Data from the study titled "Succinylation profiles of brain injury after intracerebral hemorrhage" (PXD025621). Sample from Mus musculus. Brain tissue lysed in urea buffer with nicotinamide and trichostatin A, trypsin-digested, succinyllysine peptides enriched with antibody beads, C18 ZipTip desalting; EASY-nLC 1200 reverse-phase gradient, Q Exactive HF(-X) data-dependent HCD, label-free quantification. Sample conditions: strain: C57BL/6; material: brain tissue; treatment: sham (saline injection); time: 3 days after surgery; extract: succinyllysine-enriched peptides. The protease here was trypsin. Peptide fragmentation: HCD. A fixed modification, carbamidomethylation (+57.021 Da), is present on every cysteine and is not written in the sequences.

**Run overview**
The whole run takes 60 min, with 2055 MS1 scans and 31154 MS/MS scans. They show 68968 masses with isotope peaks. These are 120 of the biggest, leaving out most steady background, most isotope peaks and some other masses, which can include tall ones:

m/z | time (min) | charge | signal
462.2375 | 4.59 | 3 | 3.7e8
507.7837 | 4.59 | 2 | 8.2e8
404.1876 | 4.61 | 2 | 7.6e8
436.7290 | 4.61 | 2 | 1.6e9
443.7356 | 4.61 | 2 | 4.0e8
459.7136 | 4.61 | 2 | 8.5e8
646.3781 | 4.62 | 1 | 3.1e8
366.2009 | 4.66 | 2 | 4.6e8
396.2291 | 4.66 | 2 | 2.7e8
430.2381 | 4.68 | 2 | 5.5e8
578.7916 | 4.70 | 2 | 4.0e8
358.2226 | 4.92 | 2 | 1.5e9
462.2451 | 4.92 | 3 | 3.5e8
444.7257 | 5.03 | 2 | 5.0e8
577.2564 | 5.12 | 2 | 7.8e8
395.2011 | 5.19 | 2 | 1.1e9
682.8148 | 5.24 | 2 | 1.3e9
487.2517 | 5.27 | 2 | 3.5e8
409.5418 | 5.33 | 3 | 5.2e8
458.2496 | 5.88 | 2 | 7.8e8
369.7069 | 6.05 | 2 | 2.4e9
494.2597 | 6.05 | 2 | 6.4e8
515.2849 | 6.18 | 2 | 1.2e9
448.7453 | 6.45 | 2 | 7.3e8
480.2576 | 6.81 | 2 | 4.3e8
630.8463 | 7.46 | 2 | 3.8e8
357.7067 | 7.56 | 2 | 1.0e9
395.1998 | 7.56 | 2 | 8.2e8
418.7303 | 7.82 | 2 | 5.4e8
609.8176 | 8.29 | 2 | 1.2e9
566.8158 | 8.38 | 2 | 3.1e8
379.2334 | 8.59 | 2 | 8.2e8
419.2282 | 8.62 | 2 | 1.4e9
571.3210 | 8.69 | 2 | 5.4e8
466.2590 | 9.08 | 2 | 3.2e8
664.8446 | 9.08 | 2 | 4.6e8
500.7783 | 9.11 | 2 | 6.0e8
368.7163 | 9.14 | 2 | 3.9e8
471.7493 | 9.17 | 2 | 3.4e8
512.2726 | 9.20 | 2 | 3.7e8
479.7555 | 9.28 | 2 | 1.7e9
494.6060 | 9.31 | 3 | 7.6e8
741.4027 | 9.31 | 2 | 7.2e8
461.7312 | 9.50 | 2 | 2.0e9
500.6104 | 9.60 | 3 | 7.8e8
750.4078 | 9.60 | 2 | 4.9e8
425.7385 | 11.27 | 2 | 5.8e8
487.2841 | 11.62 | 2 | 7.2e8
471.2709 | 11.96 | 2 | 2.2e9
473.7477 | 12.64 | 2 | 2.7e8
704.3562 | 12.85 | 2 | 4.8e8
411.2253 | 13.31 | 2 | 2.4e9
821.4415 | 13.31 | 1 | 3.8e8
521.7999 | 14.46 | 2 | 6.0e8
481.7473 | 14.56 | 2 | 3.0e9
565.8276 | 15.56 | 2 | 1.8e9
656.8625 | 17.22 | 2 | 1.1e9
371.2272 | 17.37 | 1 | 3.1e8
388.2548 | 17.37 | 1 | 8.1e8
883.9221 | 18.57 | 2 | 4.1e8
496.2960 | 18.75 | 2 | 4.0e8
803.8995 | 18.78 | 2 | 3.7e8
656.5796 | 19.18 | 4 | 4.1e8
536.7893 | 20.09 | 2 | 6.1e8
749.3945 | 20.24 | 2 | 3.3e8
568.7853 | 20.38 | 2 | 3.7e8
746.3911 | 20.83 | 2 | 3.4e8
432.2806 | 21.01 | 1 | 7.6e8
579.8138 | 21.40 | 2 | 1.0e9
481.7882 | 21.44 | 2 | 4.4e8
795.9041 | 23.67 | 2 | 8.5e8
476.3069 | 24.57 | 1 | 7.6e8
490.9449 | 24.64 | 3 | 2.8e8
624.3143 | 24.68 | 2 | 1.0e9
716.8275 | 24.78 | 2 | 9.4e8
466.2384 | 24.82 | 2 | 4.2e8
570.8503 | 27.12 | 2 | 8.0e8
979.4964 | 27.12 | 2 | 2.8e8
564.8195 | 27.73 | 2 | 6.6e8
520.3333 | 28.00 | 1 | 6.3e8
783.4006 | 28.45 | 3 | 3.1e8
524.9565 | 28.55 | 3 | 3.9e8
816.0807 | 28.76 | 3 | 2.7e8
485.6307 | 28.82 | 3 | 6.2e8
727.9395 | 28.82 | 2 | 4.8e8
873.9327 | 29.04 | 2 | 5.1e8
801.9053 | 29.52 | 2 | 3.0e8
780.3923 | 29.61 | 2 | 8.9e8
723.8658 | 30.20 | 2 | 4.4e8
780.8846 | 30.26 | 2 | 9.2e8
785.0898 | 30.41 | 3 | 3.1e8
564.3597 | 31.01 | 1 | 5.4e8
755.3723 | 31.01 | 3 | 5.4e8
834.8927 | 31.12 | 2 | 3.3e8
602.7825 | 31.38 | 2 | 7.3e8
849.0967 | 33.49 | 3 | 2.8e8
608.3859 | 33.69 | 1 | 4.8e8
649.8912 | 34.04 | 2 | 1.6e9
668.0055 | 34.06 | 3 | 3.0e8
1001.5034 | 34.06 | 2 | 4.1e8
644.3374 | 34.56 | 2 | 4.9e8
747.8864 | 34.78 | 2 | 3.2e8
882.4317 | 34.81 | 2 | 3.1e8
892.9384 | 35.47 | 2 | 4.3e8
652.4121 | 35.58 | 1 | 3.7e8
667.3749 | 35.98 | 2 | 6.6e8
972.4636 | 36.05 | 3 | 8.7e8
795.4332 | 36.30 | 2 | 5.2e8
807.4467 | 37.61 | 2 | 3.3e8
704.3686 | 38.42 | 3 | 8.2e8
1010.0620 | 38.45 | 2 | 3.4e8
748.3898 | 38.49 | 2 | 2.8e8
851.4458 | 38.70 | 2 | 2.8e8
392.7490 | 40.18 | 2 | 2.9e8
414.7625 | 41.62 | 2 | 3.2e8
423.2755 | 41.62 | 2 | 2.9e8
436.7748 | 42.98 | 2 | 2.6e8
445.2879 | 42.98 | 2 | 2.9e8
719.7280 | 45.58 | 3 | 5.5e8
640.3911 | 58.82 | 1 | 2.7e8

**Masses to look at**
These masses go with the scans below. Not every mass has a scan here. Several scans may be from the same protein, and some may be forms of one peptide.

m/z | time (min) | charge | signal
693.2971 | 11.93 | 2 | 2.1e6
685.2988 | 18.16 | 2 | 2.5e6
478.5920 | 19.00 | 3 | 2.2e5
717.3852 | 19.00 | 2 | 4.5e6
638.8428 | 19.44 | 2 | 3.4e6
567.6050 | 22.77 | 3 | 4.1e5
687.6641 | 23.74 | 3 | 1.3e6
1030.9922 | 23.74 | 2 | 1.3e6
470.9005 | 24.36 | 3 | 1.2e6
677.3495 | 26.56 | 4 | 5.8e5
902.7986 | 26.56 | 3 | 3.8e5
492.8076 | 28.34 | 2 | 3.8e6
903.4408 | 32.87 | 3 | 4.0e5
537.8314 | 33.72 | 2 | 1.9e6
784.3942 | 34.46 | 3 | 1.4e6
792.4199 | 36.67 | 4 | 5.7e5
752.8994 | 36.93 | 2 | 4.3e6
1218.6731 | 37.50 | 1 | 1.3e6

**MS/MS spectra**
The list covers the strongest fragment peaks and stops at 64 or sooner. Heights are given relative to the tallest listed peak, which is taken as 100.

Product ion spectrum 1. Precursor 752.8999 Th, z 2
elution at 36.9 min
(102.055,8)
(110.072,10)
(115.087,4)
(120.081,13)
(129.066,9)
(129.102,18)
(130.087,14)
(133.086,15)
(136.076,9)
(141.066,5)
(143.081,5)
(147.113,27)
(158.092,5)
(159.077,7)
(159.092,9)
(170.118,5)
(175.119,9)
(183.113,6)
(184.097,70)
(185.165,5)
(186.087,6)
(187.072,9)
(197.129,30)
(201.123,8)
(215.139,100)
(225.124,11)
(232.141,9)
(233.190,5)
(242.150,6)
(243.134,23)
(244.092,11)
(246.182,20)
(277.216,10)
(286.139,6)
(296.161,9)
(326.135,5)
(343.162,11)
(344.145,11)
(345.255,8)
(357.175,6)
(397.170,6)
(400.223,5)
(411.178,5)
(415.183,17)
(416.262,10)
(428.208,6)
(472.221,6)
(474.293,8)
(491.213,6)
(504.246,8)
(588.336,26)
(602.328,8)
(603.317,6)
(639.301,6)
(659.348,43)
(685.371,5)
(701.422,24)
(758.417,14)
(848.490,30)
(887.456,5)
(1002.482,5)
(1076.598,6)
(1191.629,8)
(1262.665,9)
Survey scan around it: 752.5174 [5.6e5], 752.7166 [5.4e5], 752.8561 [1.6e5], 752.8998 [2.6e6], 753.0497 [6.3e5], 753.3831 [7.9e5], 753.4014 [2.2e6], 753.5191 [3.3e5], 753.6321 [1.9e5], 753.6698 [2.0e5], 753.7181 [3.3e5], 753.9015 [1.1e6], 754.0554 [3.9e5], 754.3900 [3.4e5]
Possible sequences:
#1 EIADK[+100.0160]FINEVVK (high)
Annotation:
m/z 102.06: a1
m/z 120.08: immonium F
m/z 129.10: y1-18
m/z 130.09: y1-17
m/z 147.11: y1
m/z 159.08: int. AD-28
m/z 187.07: int. AD
m/z 215.14: a2
m/z 225.12: b2-18
m/z 243.13: b2
m/z 244.09: int. NE
m/z 246.18: y2
m/z 296.16: b3-18
m/z 343.16: int. NEV
m/z 344.15: int. DK[+100.0160]
m/z 357.18: int. INE
m/z 415.18: int. ADK[+100.0160]
m/z 474.29: y4
m/z 491.21: int. DK[+100.0160]F
m/z 504.25: int. FINE
m/z 588.34: y5
m/z 603.32: int. K[+100.0160]FIN
m/z 639.30: b5-18
m/z 701.42: y6
m/z 848.49: y7
m/z 1076.60: y8
m/z 1191.63: y9
m/z 1262.67: y10

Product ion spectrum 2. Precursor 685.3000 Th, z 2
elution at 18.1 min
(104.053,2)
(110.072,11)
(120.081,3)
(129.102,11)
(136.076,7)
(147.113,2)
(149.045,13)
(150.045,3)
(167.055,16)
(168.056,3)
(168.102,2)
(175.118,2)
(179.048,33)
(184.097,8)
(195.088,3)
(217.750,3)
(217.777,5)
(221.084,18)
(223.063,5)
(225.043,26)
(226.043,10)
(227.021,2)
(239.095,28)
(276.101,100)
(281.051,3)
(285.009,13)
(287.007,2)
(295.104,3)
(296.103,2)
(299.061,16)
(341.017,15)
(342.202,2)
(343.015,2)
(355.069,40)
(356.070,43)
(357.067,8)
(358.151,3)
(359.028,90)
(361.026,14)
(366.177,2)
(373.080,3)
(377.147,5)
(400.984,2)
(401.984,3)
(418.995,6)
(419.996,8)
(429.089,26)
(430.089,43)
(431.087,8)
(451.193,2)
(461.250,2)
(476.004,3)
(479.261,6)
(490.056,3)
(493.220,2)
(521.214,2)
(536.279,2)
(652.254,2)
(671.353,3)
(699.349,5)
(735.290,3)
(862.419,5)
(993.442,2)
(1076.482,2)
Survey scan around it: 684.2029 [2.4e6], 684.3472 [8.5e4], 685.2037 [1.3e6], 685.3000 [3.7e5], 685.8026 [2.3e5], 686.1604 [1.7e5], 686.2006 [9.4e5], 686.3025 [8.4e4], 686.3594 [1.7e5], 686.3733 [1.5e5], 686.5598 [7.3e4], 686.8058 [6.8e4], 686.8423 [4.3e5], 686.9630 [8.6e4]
Possible sequences:
#1 LK[+100.0160]HGYYMTPC (fairly high)
Annotation:
m/z 104.05: immonium M
m/z 110.07: immonium H
m/z 136.08: immonium Y
m/z 179.05: y1
m/z 276.10: y2
m/z 342.20: b2
m/z 358.15: int. HGY
m/z 377.15: y3
m/z 461.25: b3-18
m/z 479.26: b3
m/z 521.21: int. HGYY
m/z 536.28: b4
m/z 671.35: a5
m/z 699.35: b5
m/z 862.42: b6
m/z 993.44: b7
m/z 1076.48: b8-18

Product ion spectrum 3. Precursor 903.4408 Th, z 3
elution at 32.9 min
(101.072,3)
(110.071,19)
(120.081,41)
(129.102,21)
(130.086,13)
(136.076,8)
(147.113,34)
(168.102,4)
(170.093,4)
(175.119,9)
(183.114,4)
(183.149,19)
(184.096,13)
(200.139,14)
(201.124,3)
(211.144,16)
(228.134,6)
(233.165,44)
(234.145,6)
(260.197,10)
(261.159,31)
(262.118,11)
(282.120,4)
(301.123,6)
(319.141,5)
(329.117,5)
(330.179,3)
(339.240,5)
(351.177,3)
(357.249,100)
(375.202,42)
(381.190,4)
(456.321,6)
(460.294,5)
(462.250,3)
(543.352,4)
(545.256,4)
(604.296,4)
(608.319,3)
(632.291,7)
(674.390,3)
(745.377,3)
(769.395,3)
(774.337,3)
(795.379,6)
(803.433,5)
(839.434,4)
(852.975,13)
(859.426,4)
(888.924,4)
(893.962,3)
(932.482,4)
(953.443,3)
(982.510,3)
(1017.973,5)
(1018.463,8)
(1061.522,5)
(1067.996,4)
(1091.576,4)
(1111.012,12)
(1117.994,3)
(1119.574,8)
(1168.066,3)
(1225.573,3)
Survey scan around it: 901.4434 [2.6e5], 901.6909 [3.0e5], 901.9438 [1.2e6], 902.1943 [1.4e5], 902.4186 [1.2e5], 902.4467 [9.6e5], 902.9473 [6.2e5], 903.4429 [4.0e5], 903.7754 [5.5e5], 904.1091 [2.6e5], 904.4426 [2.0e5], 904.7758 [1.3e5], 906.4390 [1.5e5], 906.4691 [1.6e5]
Possible sequences: no confident match

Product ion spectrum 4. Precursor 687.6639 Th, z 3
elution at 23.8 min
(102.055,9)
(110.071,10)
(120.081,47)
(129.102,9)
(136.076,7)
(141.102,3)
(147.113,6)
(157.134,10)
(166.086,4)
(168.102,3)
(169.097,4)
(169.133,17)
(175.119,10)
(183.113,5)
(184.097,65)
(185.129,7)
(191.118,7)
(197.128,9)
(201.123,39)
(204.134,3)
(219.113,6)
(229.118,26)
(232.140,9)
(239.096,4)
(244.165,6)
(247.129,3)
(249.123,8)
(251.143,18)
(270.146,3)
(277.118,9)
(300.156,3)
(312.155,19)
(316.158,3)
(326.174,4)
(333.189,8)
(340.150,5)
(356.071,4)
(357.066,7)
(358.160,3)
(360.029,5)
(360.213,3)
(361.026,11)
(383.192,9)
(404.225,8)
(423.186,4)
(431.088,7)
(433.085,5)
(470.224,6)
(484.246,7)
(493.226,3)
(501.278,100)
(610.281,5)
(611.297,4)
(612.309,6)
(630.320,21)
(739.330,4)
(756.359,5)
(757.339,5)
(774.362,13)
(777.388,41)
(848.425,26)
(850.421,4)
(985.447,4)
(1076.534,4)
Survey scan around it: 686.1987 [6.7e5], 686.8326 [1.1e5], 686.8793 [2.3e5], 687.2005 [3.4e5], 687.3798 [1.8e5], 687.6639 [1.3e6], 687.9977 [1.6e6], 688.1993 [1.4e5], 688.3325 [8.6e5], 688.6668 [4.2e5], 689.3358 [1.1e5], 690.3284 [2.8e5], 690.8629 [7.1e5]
Possible sequences:
#1 VEPVDASGTEK[+100.0160]AFEPATGR (high)
Annotation:
m/z 102.06: immonium E
m/z 120.08: immonium F
m/z 141.10: int. PA-28
m/z 169.10: int. PA
m/z 169.13: int. PV-28
m/z 175.12: y1
m/z 191.12: int. AF-28
m/z 197.13: int. PV
m/z 201.12: a2
m/z 219.11: int. AF
m/z 229.12: b2
m/z 232.14: y2
m/z 249.12: int. FE-28
m/z 251.14: y5^2
m/z 270.15: int. PAT
m/z 277.12: int. FE
m/z 300.16: int. K[+100.0160]A
m/z 312.16: int. PVD
m/z 316.16: y3-17
m/z 326.17: b3
m/z 333.19: y3
m/z 340.15: int. EK[+100.0160]-18
m/z 358.16: int. EK[+100.0160]
m/z 383.19: int. PVDA
m/z 404.23: y4
m/z 470.22: int. PVDAS
m/z 484.25: y5-17
m/z 501.28: y5
m/z 611.30: b6
m/z 612.31: y6-18
m/z 630.32: y6
m/z 777.39: y7
m/z 848.43: y8
m/z 985.45: b10
m/z 1076.53: y9

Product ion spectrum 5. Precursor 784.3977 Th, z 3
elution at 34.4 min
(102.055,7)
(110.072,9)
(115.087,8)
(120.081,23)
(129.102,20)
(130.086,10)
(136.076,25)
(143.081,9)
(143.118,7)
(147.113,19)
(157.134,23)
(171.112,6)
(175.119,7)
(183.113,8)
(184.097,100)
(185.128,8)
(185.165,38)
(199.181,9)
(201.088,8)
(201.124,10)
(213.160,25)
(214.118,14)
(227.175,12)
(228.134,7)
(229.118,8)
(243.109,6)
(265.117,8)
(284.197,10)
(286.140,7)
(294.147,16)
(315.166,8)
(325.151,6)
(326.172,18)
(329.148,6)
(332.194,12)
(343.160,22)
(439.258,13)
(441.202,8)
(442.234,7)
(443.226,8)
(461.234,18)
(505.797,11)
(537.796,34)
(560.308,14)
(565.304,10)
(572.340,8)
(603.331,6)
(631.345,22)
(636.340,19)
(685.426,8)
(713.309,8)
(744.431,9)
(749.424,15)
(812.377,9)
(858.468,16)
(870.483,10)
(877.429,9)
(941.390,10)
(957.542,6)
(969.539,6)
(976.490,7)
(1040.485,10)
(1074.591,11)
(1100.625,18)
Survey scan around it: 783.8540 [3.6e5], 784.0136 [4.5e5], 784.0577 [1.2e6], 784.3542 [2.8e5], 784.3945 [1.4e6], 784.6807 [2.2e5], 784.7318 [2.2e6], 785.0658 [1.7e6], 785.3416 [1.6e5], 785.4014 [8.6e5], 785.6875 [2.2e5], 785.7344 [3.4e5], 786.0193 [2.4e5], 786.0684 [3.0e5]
Possible sequences:
#1 VIATFACSGEK[+100.0160]EVNLAVENAK selected as M+1 (fairly high)
Annotation:
m/z 102.06: immonium E
m/z 120.08: immonium F
m/z 129.10: y1-18
m/z 130.09: y1-17
m/z 147.11: y1
m/z 185.17: a2
m/z 201.12: y2-17
m/z 213.16: b2
m/z 284.20: b3
m/z 315.17: y3-17
m/z 325.15: int. EVN-18
m/z 332.19: y3
m/z 343.16: int. EVN
m/z 443.23: y4-18
m/z 461.23: y4
m/z 560.31: y5
m/z 631.35: y6
m/z 744.43: y7
m/z 858.47: y8
m/z 957.54: y9

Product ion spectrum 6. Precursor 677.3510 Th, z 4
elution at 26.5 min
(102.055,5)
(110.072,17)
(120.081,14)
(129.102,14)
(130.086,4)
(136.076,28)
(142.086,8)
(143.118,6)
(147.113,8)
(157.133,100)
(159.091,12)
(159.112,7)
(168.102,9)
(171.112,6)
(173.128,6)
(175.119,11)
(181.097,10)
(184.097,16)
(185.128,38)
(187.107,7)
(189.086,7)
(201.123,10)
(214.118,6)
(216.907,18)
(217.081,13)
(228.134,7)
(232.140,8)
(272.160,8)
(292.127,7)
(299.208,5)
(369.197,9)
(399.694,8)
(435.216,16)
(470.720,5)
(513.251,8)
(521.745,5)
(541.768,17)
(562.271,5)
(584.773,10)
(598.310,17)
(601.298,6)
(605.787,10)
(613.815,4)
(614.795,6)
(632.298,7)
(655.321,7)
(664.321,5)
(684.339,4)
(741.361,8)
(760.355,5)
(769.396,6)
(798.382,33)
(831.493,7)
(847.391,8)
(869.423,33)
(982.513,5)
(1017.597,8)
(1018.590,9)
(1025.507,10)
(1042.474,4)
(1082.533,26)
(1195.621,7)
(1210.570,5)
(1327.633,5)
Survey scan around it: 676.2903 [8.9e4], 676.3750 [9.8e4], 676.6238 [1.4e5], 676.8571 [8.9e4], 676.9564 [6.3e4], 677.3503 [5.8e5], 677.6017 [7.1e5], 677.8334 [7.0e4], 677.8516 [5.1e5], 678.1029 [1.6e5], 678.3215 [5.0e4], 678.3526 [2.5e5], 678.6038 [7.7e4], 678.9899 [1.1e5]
Possible sequences:
#1 ALSEEVRPQDTVSVIGGVAGGSK[+100.0160]HGR (fairly high)
Annotation:
m/z 102.06: immonium E
m/z 110.07: immonium H
m/z 143.12: int. IG-28
m/z 157.13: a2
m/z 159.11: int. VS-28
m/z 171.11: int. IG
m/z 173.13: int. LS-28
m/z 175.12: y1
m/z 185.13: b2
m/z 187.11: int. VS
m/z 189.09: int. SE-28
m/z 201.12: int. LS
m/z 214.12: int. GGV
m/z 217.08: int. SE
m/z 228.13: int. IGG
m/z 232.14: y2
m/z 272.16: b3
m/z 369.20: y3
m/z 399.69: y7^2
m/z 435.22: y8^2
m/z 513.25: y10^2
m/z 541.77: y11^2
m/z 598.31: y12^2
m/z 684.34: y5
m/z 741.36: y6
m/z 769.40: y22^3
m/z 798.38: y7
m/z 869.42: y8
m/z 1025.51: y10
m/z 1082.53: y11
m/z 1195.62: y12

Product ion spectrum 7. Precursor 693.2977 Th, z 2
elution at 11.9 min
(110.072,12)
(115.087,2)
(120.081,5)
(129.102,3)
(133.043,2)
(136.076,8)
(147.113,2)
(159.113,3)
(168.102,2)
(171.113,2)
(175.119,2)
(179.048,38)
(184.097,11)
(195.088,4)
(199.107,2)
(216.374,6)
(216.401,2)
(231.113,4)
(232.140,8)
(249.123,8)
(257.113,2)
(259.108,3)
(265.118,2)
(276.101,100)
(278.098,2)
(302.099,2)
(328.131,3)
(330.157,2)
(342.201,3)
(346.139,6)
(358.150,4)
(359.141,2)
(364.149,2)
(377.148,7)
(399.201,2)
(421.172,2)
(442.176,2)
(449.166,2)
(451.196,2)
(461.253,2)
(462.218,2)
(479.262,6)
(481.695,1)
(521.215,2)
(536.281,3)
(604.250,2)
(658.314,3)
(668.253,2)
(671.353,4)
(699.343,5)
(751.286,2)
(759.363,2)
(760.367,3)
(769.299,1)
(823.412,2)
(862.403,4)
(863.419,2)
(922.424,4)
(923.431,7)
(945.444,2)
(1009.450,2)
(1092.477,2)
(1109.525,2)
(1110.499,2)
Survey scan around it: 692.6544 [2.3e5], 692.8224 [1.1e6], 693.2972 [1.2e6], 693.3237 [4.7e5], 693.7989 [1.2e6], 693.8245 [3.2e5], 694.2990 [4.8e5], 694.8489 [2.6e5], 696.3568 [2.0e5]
Relative to scan 2, the neutral mass is about 16.00 Da heavier. Recurring here: that scan's b2, b3, b4, b5, b6, y1, y2 and y3. Shifted by that mass: that scan's b7 to 1009.45.
Possible sequences:
#1 LK[+100.0160]HGYYM[+15.9949]TPC (fairly high)
Annotation:
m/z 110.07: immonium H
m/z 133.04: immonium C(cam)
m/z 136.08: immonium Y
m/z 171.11: int. TP-28
m/z 179.05: y1
m/z 195.09: int. HG
m/z 199.11: int. TP
m/z 276.10: y2
m/z 328.13: int. M[+15.9949]TP-18
m/z 342.20: b2
m/z 346.14: int. M[+15.9949]TP
m/z 358.15: int. HGY
m/z 359.14: y3-18
m/z 377.15: y3
m/z 461.25: b3-18
m/z 479.26: b3
m/z 521.22: int. HGYY
m/z 536.28: b4
m/z 671.35: a5
m/z 699.34: b5
m/z 862.40: b6
m/z 945.44: b7-64
m/z 1009.45: b7
m/z 1092.48: b8-18
m/z 1110.50: b8

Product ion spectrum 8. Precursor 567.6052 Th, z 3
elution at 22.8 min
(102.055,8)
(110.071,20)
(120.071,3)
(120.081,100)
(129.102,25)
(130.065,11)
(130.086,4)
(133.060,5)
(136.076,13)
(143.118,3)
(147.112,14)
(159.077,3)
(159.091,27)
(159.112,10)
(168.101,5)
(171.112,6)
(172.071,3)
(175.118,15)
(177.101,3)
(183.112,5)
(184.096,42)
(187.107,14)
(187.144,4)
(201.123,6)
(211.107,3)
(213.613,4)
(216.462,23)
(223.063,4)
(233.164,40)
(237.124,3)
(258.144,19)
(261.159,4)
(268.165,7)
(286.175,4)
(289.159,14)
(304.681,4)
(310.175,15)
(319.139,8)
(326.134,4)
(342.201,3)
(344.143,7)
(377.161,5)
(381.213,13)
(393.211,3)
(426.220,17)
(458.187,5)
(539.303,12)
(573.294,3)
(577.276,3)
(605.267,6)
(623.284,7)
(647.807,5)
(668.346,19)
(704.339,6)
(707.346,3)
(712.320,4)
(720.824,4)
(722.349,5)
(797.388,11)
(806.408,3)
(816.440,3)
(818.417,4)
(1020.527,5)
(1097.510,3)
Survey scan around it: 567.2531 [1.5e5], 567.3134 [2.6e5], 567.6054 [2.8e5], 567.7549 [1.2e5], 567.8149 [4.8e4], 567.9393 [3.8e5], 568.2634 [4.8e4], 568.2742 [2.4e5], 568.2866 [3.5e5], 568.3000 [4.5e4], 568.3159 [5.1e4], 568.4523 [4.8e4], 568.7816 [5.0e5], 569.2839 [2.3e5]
Possible sequences:
#1 FIK[+100.0160]DNWEELHNR (high)
Annotation:
m/z 102.06: immonium E
m/z 110.07: immonium H
m/z 120.08: immonium F
m/z 159.09: immonium W
m/z 175.12: y1
m/z 213.61: y3^2
m/z 233.16: a2
m/z 261.16: b2
m/z 289.16: y2
m/z 342.20: int. IK[+100.0160]
m/z 344.14: int. K[+100.0160]D
m/z 426.22: y3
m/z 458.19: int. K[+100.0160]DN
m/z 539.30: y4
m/z 668.35: y5
m/z 712.32: y10-17^2
m/z 720.82: y10^2
m/z 797.39: y6
m/z 1097.51: y8

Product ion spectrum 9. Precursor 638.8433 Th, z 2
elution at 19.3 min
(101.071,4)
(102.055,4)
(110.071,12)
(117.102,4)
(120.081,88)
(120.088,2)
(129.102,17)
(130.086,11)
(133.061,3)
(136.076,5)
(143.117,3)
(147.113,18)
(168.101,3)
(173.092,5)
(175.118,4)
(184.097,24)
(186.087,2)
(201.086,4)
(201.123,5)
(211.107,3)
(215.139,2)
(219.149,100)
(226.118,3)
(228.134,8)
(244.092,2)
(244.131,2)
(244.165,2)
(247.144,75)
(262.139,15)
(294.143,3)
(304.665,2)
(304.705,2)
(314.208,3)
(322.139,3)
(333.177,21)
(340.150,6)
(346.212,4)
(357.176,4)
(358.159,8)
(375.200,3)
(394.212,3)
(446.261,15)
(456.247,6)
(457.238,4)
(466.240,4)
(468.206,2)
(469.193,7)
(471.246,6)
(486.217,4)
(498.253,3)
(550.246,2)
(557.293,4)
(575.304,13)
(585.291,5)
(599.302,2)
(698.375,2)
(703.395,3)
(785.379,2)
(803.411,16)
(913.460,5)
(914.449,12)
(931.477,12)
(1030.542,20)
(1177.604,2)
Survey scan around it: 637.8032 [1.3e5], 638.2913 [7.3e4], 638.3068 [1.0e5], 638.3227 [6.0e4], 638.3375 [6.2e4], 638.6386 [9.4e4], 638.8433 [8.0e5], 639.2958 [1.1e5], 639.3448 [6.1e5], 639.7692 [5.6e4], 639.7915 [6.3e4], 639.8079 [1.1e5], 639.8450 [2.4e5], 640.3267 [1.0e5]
Possible sequences:
#1 VFVQK[+100.0160]EIADK (high)
Annotation:
m/z 101.07: immonium Q
m/z 102.06: immonium E
m/z 120.08: immonium F
m/z 129.10: y1-18
m/z 130.09: y1-17
m/z 147.11: y1
m/z 219.15: a2
m/z 228.13: int. VQ
m/z 244.13: y2-18
m/z 247.14: b2
m/z 262.14: y2
m/z 333.18: y3
m/z 340.15: int. K[+100.0160]E-18
m/z 346.21: b3
m/z 357.18: int. QK[+100.0160]
m/z 358.16: int. K[+100.0160]E
m/z 375.20: int. FVQ
m/z 446.26: y4
m/z 456.25: int. VQK[+100.0160]
m/z 466.24: y7^2
m/z 468.21: int. QK[+100.0160]E-18
m/z 471.25: int. K[+100.0160]EI
m/z 486.22: int. QK[+100.0160]E
m/z 557.29: y5-18
m/z 575.30: y5
m/z 585.29: int. VQK[+100.0160]E
m/z 599.30: int. QK[+100.0160]EI
m/z 803.41: y6
m/z 913.46: y7-18
m/z 914.45: y7-17
m/z 931.48: y7
m/z 1030.54: y8
m/z 1177.60: y9

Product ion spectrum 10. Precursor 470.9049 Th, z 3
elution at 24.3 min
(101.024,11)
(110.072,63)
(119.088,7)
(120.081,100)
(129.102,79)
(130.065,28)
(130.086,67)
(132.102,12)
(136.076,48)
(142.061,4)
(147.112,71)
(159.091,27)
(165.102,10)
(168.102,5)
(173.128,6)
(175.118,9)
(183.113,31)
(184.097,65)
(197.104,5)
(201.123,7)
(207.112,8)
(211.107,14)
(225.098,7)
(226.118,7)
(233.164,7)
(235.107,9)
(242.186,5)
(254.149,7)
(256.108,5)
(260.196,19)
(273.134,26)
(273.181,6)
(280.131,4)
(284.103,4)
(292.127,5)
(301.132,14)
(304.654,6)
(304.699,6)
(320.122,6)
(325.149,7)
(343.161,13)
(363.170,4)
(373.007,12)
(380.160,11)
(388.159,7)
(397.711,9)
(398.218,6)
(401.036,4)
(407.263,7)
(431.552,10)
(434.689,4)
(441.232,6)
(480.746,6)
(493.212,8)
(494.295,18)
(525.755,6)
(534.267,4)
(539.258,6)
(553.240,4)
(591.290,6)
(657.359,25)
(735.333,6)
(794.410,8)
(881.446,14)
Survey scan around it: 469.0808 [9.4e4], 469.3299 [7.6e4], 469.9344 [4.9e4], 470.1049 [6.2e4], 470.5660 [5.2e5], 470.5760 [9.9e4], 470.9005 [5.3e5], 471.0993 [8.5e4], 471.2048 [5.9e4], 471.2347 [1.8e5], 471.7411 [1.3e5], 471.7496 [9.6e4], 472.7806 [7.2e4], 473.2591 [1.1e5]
Possible sequences: no reliable match

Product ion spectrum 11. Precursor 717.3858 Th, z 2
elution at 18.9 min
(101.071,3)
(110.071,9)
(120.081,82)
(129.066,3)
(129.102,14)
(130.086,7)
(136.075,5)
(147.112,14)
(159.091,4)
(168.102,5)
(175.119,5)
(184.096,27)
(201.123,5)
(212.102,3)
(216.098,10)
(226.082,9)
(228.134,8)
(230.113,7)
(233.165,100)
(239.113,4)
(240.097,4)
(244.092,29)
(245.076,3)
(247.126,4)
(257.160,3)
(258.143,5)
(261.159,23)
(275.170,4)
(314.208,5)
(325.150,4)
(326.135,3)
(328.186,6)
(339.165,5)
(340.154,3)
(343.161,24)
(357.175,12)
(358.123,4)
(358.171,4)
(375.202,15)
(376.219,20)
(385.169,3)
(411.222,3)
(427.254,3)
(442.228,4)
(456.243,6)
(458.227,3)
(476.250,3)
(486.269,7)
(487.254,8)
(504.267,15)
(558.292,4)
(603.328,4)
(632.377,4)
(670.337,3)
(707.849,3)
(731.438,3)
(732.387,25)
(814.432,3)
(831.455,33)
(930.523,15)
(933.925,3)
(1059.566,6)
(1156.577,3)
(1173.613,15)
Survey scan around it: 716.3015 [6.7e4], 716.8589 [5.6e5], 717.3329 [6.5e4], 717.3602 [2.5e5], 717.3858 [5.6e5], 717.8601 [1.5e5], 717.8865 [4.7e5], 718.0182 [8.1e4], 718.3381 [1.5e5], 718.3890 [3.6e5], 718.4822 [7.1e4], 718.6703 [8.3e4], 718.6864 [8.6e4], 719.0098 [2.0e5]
Possible sequences:
#1 FINEVVK[+100.0160]QTQK (high)
Annotation:
m/z 101.07: immonium Q
m/z 120.08: immonium F
m/z 129.10: y1-18
m/z 130.09: y1-17
m/z 147.11: y1
m/z 212.10: int. QT-18
m/z 216.10: int. NE-28
m/z 226.08: int. NE-18
m/z 228.13: int. IN
m/z 230.11: int. QT
m/z 233.17: a2
m/z 244.09: int. NE
m/z 257.16: y2-18
m/z 258.14: y2-17
m/z 261.16: b2
m/z 275.17: y2
m/z 325.15: int. NEV-18
m/z 328.19: int. VK[+100.0160]
m/z 343.16: int. NEV
m/z 357.18: int. K[+100.0160]Q
m/z 358.17: int. QTQ
m/z 375.20: b3
m/z 376.22: y3
m/z 427.25: int. VVK[+100.0160]
m/z 442.23: int. NEVV
m/z 456.24: int. VK[+100.0160]Q
m/z 458.23: int. K[+100.0160]QT
m/z 486.27: y4-18
m/z 487.25: y4-17
m/z 732.39: y5
m/z 814.43: y6-17
m/z 831.46: y6
m/z 930.52: y7
m/z 1059.57: y8
m/z 1156.58: y9-17
m/z 1173.61: y9

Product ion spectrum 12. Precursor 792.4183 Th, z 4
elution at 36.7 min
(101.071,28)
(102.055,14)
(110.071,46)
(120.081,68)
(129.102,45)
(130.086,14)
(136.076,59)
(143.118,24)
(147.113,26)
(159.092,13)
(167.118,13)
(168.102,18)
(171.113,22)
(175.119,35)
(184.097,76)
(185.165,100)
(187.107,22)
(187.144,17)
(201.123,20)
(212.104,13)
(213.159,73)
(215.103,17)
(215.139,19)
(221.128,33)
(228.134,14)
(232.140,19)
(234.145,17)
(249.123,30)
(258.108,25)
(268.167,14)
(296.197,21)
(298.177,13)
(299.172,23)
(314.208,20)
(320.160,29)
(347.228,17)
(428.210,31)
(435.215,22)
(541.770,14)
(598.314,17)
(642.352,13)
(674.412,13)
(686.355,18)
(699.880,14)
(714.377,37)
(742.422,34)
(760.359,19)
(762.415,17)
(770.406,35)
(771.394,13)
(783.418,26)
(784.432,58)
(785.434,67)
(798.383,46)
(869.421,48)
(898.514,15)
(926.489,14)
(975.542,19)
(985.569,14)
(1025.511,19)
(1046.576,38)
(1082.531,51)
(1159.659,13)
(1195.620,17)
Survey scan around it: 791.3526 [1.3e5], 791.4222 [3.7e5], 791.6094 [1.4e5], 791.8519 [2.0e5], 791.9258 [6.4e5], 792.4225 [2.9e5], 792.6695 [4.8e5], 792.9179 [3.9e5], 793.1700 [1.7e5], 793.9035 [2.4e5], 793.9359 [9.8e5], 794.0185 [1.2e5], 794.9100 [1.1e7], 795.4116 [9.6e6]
Relative to scan 6, the neutral mass is about 460.27 Da heavier. Shared peaks include that scan's y7, y8, y8^2, y10, y11, y11^2, y12 and y12^2.
Possible sequences:
#1 VLTFALSEEVRPQDTVSVIGGVAGGSK[+100.0160]HGR (fairly high)
Annotation:
m/z 101.07: immonium Q
m/z 102.06: immonium E
m/z 110.07: immonium H
m/z 120.08: immonium F
m/z 175.12: y1
m/z 185.17: a2
m/z 213.16: b2
m/z 228.13: int. IGG
m/z 232.14: y2
m/z 296.20: b3-18
m/z 314.21: b3
m/z 320.16: int. TFA
m/z 435.22: y8^2
m/z 541.77: y11^2
m/z 598.31: y12^2
m/z 798.38: y7
m/z 869.42: y8
m/z 1025.51: y10
m/z 1082.53: y11
m/z 1195.62: y12

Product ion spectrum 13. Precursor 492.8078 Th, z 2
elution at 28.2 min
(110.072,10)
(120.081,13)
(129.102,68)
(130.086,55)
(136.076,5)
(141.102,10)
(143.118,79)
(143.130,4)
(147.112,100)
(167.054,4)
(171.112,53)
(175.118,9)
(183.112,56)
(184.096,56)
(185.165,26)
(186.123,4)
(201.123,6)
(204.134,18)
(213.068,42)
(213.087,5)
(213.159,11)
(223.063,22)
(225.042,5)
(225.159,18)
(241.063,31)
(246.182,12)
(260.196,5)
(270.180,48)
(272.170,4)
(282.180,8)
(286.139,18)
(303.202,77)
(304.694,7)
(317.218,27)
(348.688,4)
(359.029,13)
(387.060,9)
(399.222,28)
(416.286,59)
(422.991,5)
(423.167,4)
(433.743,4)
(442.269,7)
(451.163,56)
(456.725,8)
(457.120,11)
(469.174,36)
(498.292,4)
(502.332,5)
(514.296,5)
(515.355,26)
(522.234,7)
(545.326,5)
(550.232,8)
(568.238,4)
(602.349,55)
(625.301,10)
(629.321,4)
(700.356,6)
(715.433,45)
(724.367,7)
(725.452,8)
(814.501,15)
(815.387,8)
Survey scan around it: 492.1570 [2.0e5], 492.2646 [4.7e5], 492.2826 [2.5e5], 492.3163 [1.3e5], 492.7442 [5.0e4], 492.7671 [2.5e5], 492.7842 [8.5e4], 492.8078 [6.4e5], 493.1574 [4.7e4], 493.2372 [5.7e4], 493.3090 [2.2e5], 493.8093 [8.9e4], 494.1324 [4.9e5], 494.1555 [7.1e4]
Possible sequences:
#1 GLVLGK[+100.0160]LGK (high)
Annotation:
m/z 129.10: y1-18
m/z 130.09: y1-17
m/z 143.12: a2
m/z 147.11: y1
m/z 171.11: b2
m/z 186.12: y2-18
m/z 204.13: y2
m/z 270.18: b3
m/z 317.22: y3
m/z 399.22: int. LGK[+100.0160]
m/z 498.29: int. VLGK[+100.0160]
m/z 545.33: y4
m/z 602.35: y5
m/z 715.43: y6
m/z 814.50: y7

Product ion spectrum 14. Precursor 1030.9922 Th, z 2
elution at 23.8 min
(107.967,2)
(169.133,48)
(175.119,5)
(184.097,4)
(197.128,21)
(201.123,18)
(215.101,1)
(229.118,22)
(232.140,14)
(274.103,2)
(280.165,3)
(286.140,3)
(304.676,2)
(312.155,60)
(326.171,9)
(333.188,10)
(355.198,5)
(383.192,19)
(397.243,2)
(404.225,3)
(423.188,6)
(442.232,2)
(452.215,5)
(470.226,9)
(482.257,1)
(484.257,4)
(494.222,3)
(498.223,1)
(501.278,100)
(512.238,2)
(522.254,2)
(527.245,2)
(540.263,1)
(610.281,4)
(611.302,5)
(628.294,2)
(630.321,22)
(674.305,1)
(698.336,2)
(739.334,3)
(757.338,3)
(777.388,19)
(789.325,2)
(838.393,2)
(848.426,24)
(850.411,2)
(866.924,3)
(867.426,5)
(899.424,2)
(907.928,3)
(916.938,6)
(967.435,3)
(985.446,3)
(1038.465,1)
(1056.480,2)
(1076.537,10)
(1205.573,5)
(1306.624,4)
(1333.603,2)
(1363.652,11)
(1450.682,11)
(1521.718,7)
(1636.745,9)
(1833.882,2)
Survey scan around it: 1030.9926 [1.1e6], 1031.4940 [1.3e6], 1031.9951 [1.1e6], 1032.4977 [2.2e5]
Same neutral mass as scan 4, at another charge and at about the same time. Shared peaks include scan 4's y2, y3, y4, y5, y6, y7, y8 and y9.
Possible sequences:
#1 VEPVDASGTEK[+100.0160]AFEPATGR (high)
Annotation:
m/z 169.13: int. PV-28
m/z 175.12: y1
m/z 197.13: int. PV
m/z 201.12: a2
m/z 215.10: int. VD
m/z 229.12: b2
m/z 232.14: y2
m/z 274.10: int. DAS
m/z 286.14: int. VDA
m/z 312.16: int. PVD
m/z 326.17: b3
m/z 333.19: y3
m/z 383.19: int. PVDA
m/z 404.23: y4
m/z 470.23: int. PVDAS
m/z 501.28: y5
m/z 522.25: b5-18
m/z 527.25: int. PVDASG
m/z 540.26: b5
m/z 611.30: b6
m/z 630.32: y6
m/z 698.34: b7
m/z 777.39: y7
m/z 838.39: b9-18
m/z 848.43: y8
m/z 907.93: y17-18^2
m/z 916.94: y17^2
m/z 967.44: b10-18
m/z 985.45: b10
m/z 1076.54: y9
m/z 1205.57: y10
m/z 1306.62: y11
m/z 1363.65: y12
m/z 1450.68: y13
m/z 1521.72: y14
m/z 1636.75: y15

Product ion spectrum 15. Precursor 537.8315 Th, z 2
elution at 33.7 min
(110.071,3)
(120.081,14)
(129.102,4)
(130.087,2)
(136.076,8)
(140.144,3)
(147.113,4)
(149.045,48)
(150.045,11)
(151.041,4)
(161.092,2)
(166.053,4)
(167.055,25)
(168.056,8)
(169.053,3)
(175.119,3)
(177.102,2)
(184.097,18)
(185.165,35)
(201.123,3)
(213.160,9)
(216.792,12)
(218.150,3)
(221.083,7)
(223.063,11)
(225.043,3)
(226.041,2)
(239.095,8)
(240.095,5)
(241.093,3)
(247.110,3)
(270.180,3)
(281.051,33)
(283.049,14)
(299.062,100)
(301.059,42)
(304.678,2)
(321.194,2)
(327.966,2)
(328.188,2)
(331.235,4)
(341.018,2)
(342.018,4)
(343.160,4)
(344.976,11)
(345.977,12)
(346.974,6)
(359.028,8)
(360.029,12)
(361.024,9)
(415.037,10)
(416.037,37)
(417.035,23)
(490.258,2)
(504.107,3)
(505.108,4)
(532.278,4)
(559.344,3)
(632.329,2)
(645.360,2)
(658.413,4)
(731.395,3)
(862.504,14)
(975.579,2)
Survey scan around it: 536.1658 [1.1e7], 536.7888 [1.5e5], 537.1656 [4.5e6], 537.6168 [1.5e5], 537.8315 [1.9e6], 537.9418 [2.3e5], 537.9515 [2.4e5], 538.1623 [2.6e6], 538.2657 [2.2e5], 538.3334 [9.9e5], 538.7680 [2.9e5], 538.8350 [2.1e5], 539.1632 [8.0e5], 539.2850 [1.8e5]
Possible sequences:
#1 VLGFVK[+100.0160]LAK (high)
Annotation:
m/z 120.08: immonium F
m/z 129.10: y1-18
m/z 130.09: y1-17
m/z 147.11: y1
m/z 185.17: a2
m/z 201.12: y2-17
m/z 213.16: b2
m/z 218.15: y2
m/z 270.18: b3
m/z 321.19: y5-17^2
m/z 331.24: y3
m/z 559.34: y4
m/z 658.41: y5
m/z 862.50: y7
m/z 975.58: y8

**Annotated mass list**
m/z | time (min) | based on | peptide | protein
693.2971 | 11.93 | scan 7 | LK[+100.0160]HGYYM[+15.9949]TPC | Aldh9a1
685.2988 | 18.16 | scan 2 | LK[+100.0160]HGYYMTPC | Aldh9a1
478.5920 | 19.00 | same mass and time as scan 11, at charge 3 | FINEVVK[+100.0160]QTQK | Aldh9a1
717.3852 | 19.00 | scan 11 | FINEVVK[+100.0160]QTQK | Aldh9a1
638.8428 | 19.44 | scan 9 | VFVQK[+100.0160]EIADK | Aldh9a1
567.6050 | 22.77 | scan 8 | FIK[+100.0160]DNWEELHNR | Npepps
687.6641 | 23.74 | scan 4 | VEPVDASGTEK[+100.0160]AFEPATGR | Aldh9a1
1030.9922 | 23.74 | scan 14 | VEPVDASGTEK[+100.0160]AFEPATGR | Aldh9a1
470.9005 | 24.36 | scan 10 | no label | -
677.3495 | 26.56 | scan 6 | ALSEEVRPQDTVSVIGGVAGGSK[+100.0160]HGR | Npepps
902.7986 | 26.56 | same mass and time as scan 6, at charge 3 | ALSEEVRPQDTVSVIGGVAGGSK[+100.0160]HGR | Npepps
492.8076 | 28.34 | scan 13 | GLVLGK[+100.0160]LGK | Npepps
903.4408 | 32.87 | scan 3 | no label | -
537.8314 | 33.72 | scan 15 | VLGFVK[+100.0160]LAK | Aldh9a1
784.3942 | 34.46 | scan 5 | VIATFACSGEK[+100.0160]EVNLAVENAK selected as M+1 | Aldh9a1
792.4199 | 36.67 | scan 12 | VLTFALSEEVRPQDTVSVIGGVAGGSK[+100.0160]HGR | Npepps
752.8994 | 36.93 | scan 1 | EIADK[+100.0160]FINEVVK | Aldh9a1
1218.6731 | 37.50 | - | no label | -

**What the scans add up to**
- Scans 1, 2, 4, 5, 7, 9, 11, 14 and 15: 7 peptides of 4-trimethylaminobutyraldehyde dehydrogenase (Aldh9a1, Q9JLJ2). These scans cover residues 20-59, 294-314, 339-347 and 367-376 of its 494 residues.
- Scans 6, 8, 12 and 13: 4 peptides of Puromycin-sensitive aminopeptidase (Npepps, Q11011). These scans cover residues 708-716, 796-825 and 831-842 of its 920 residues.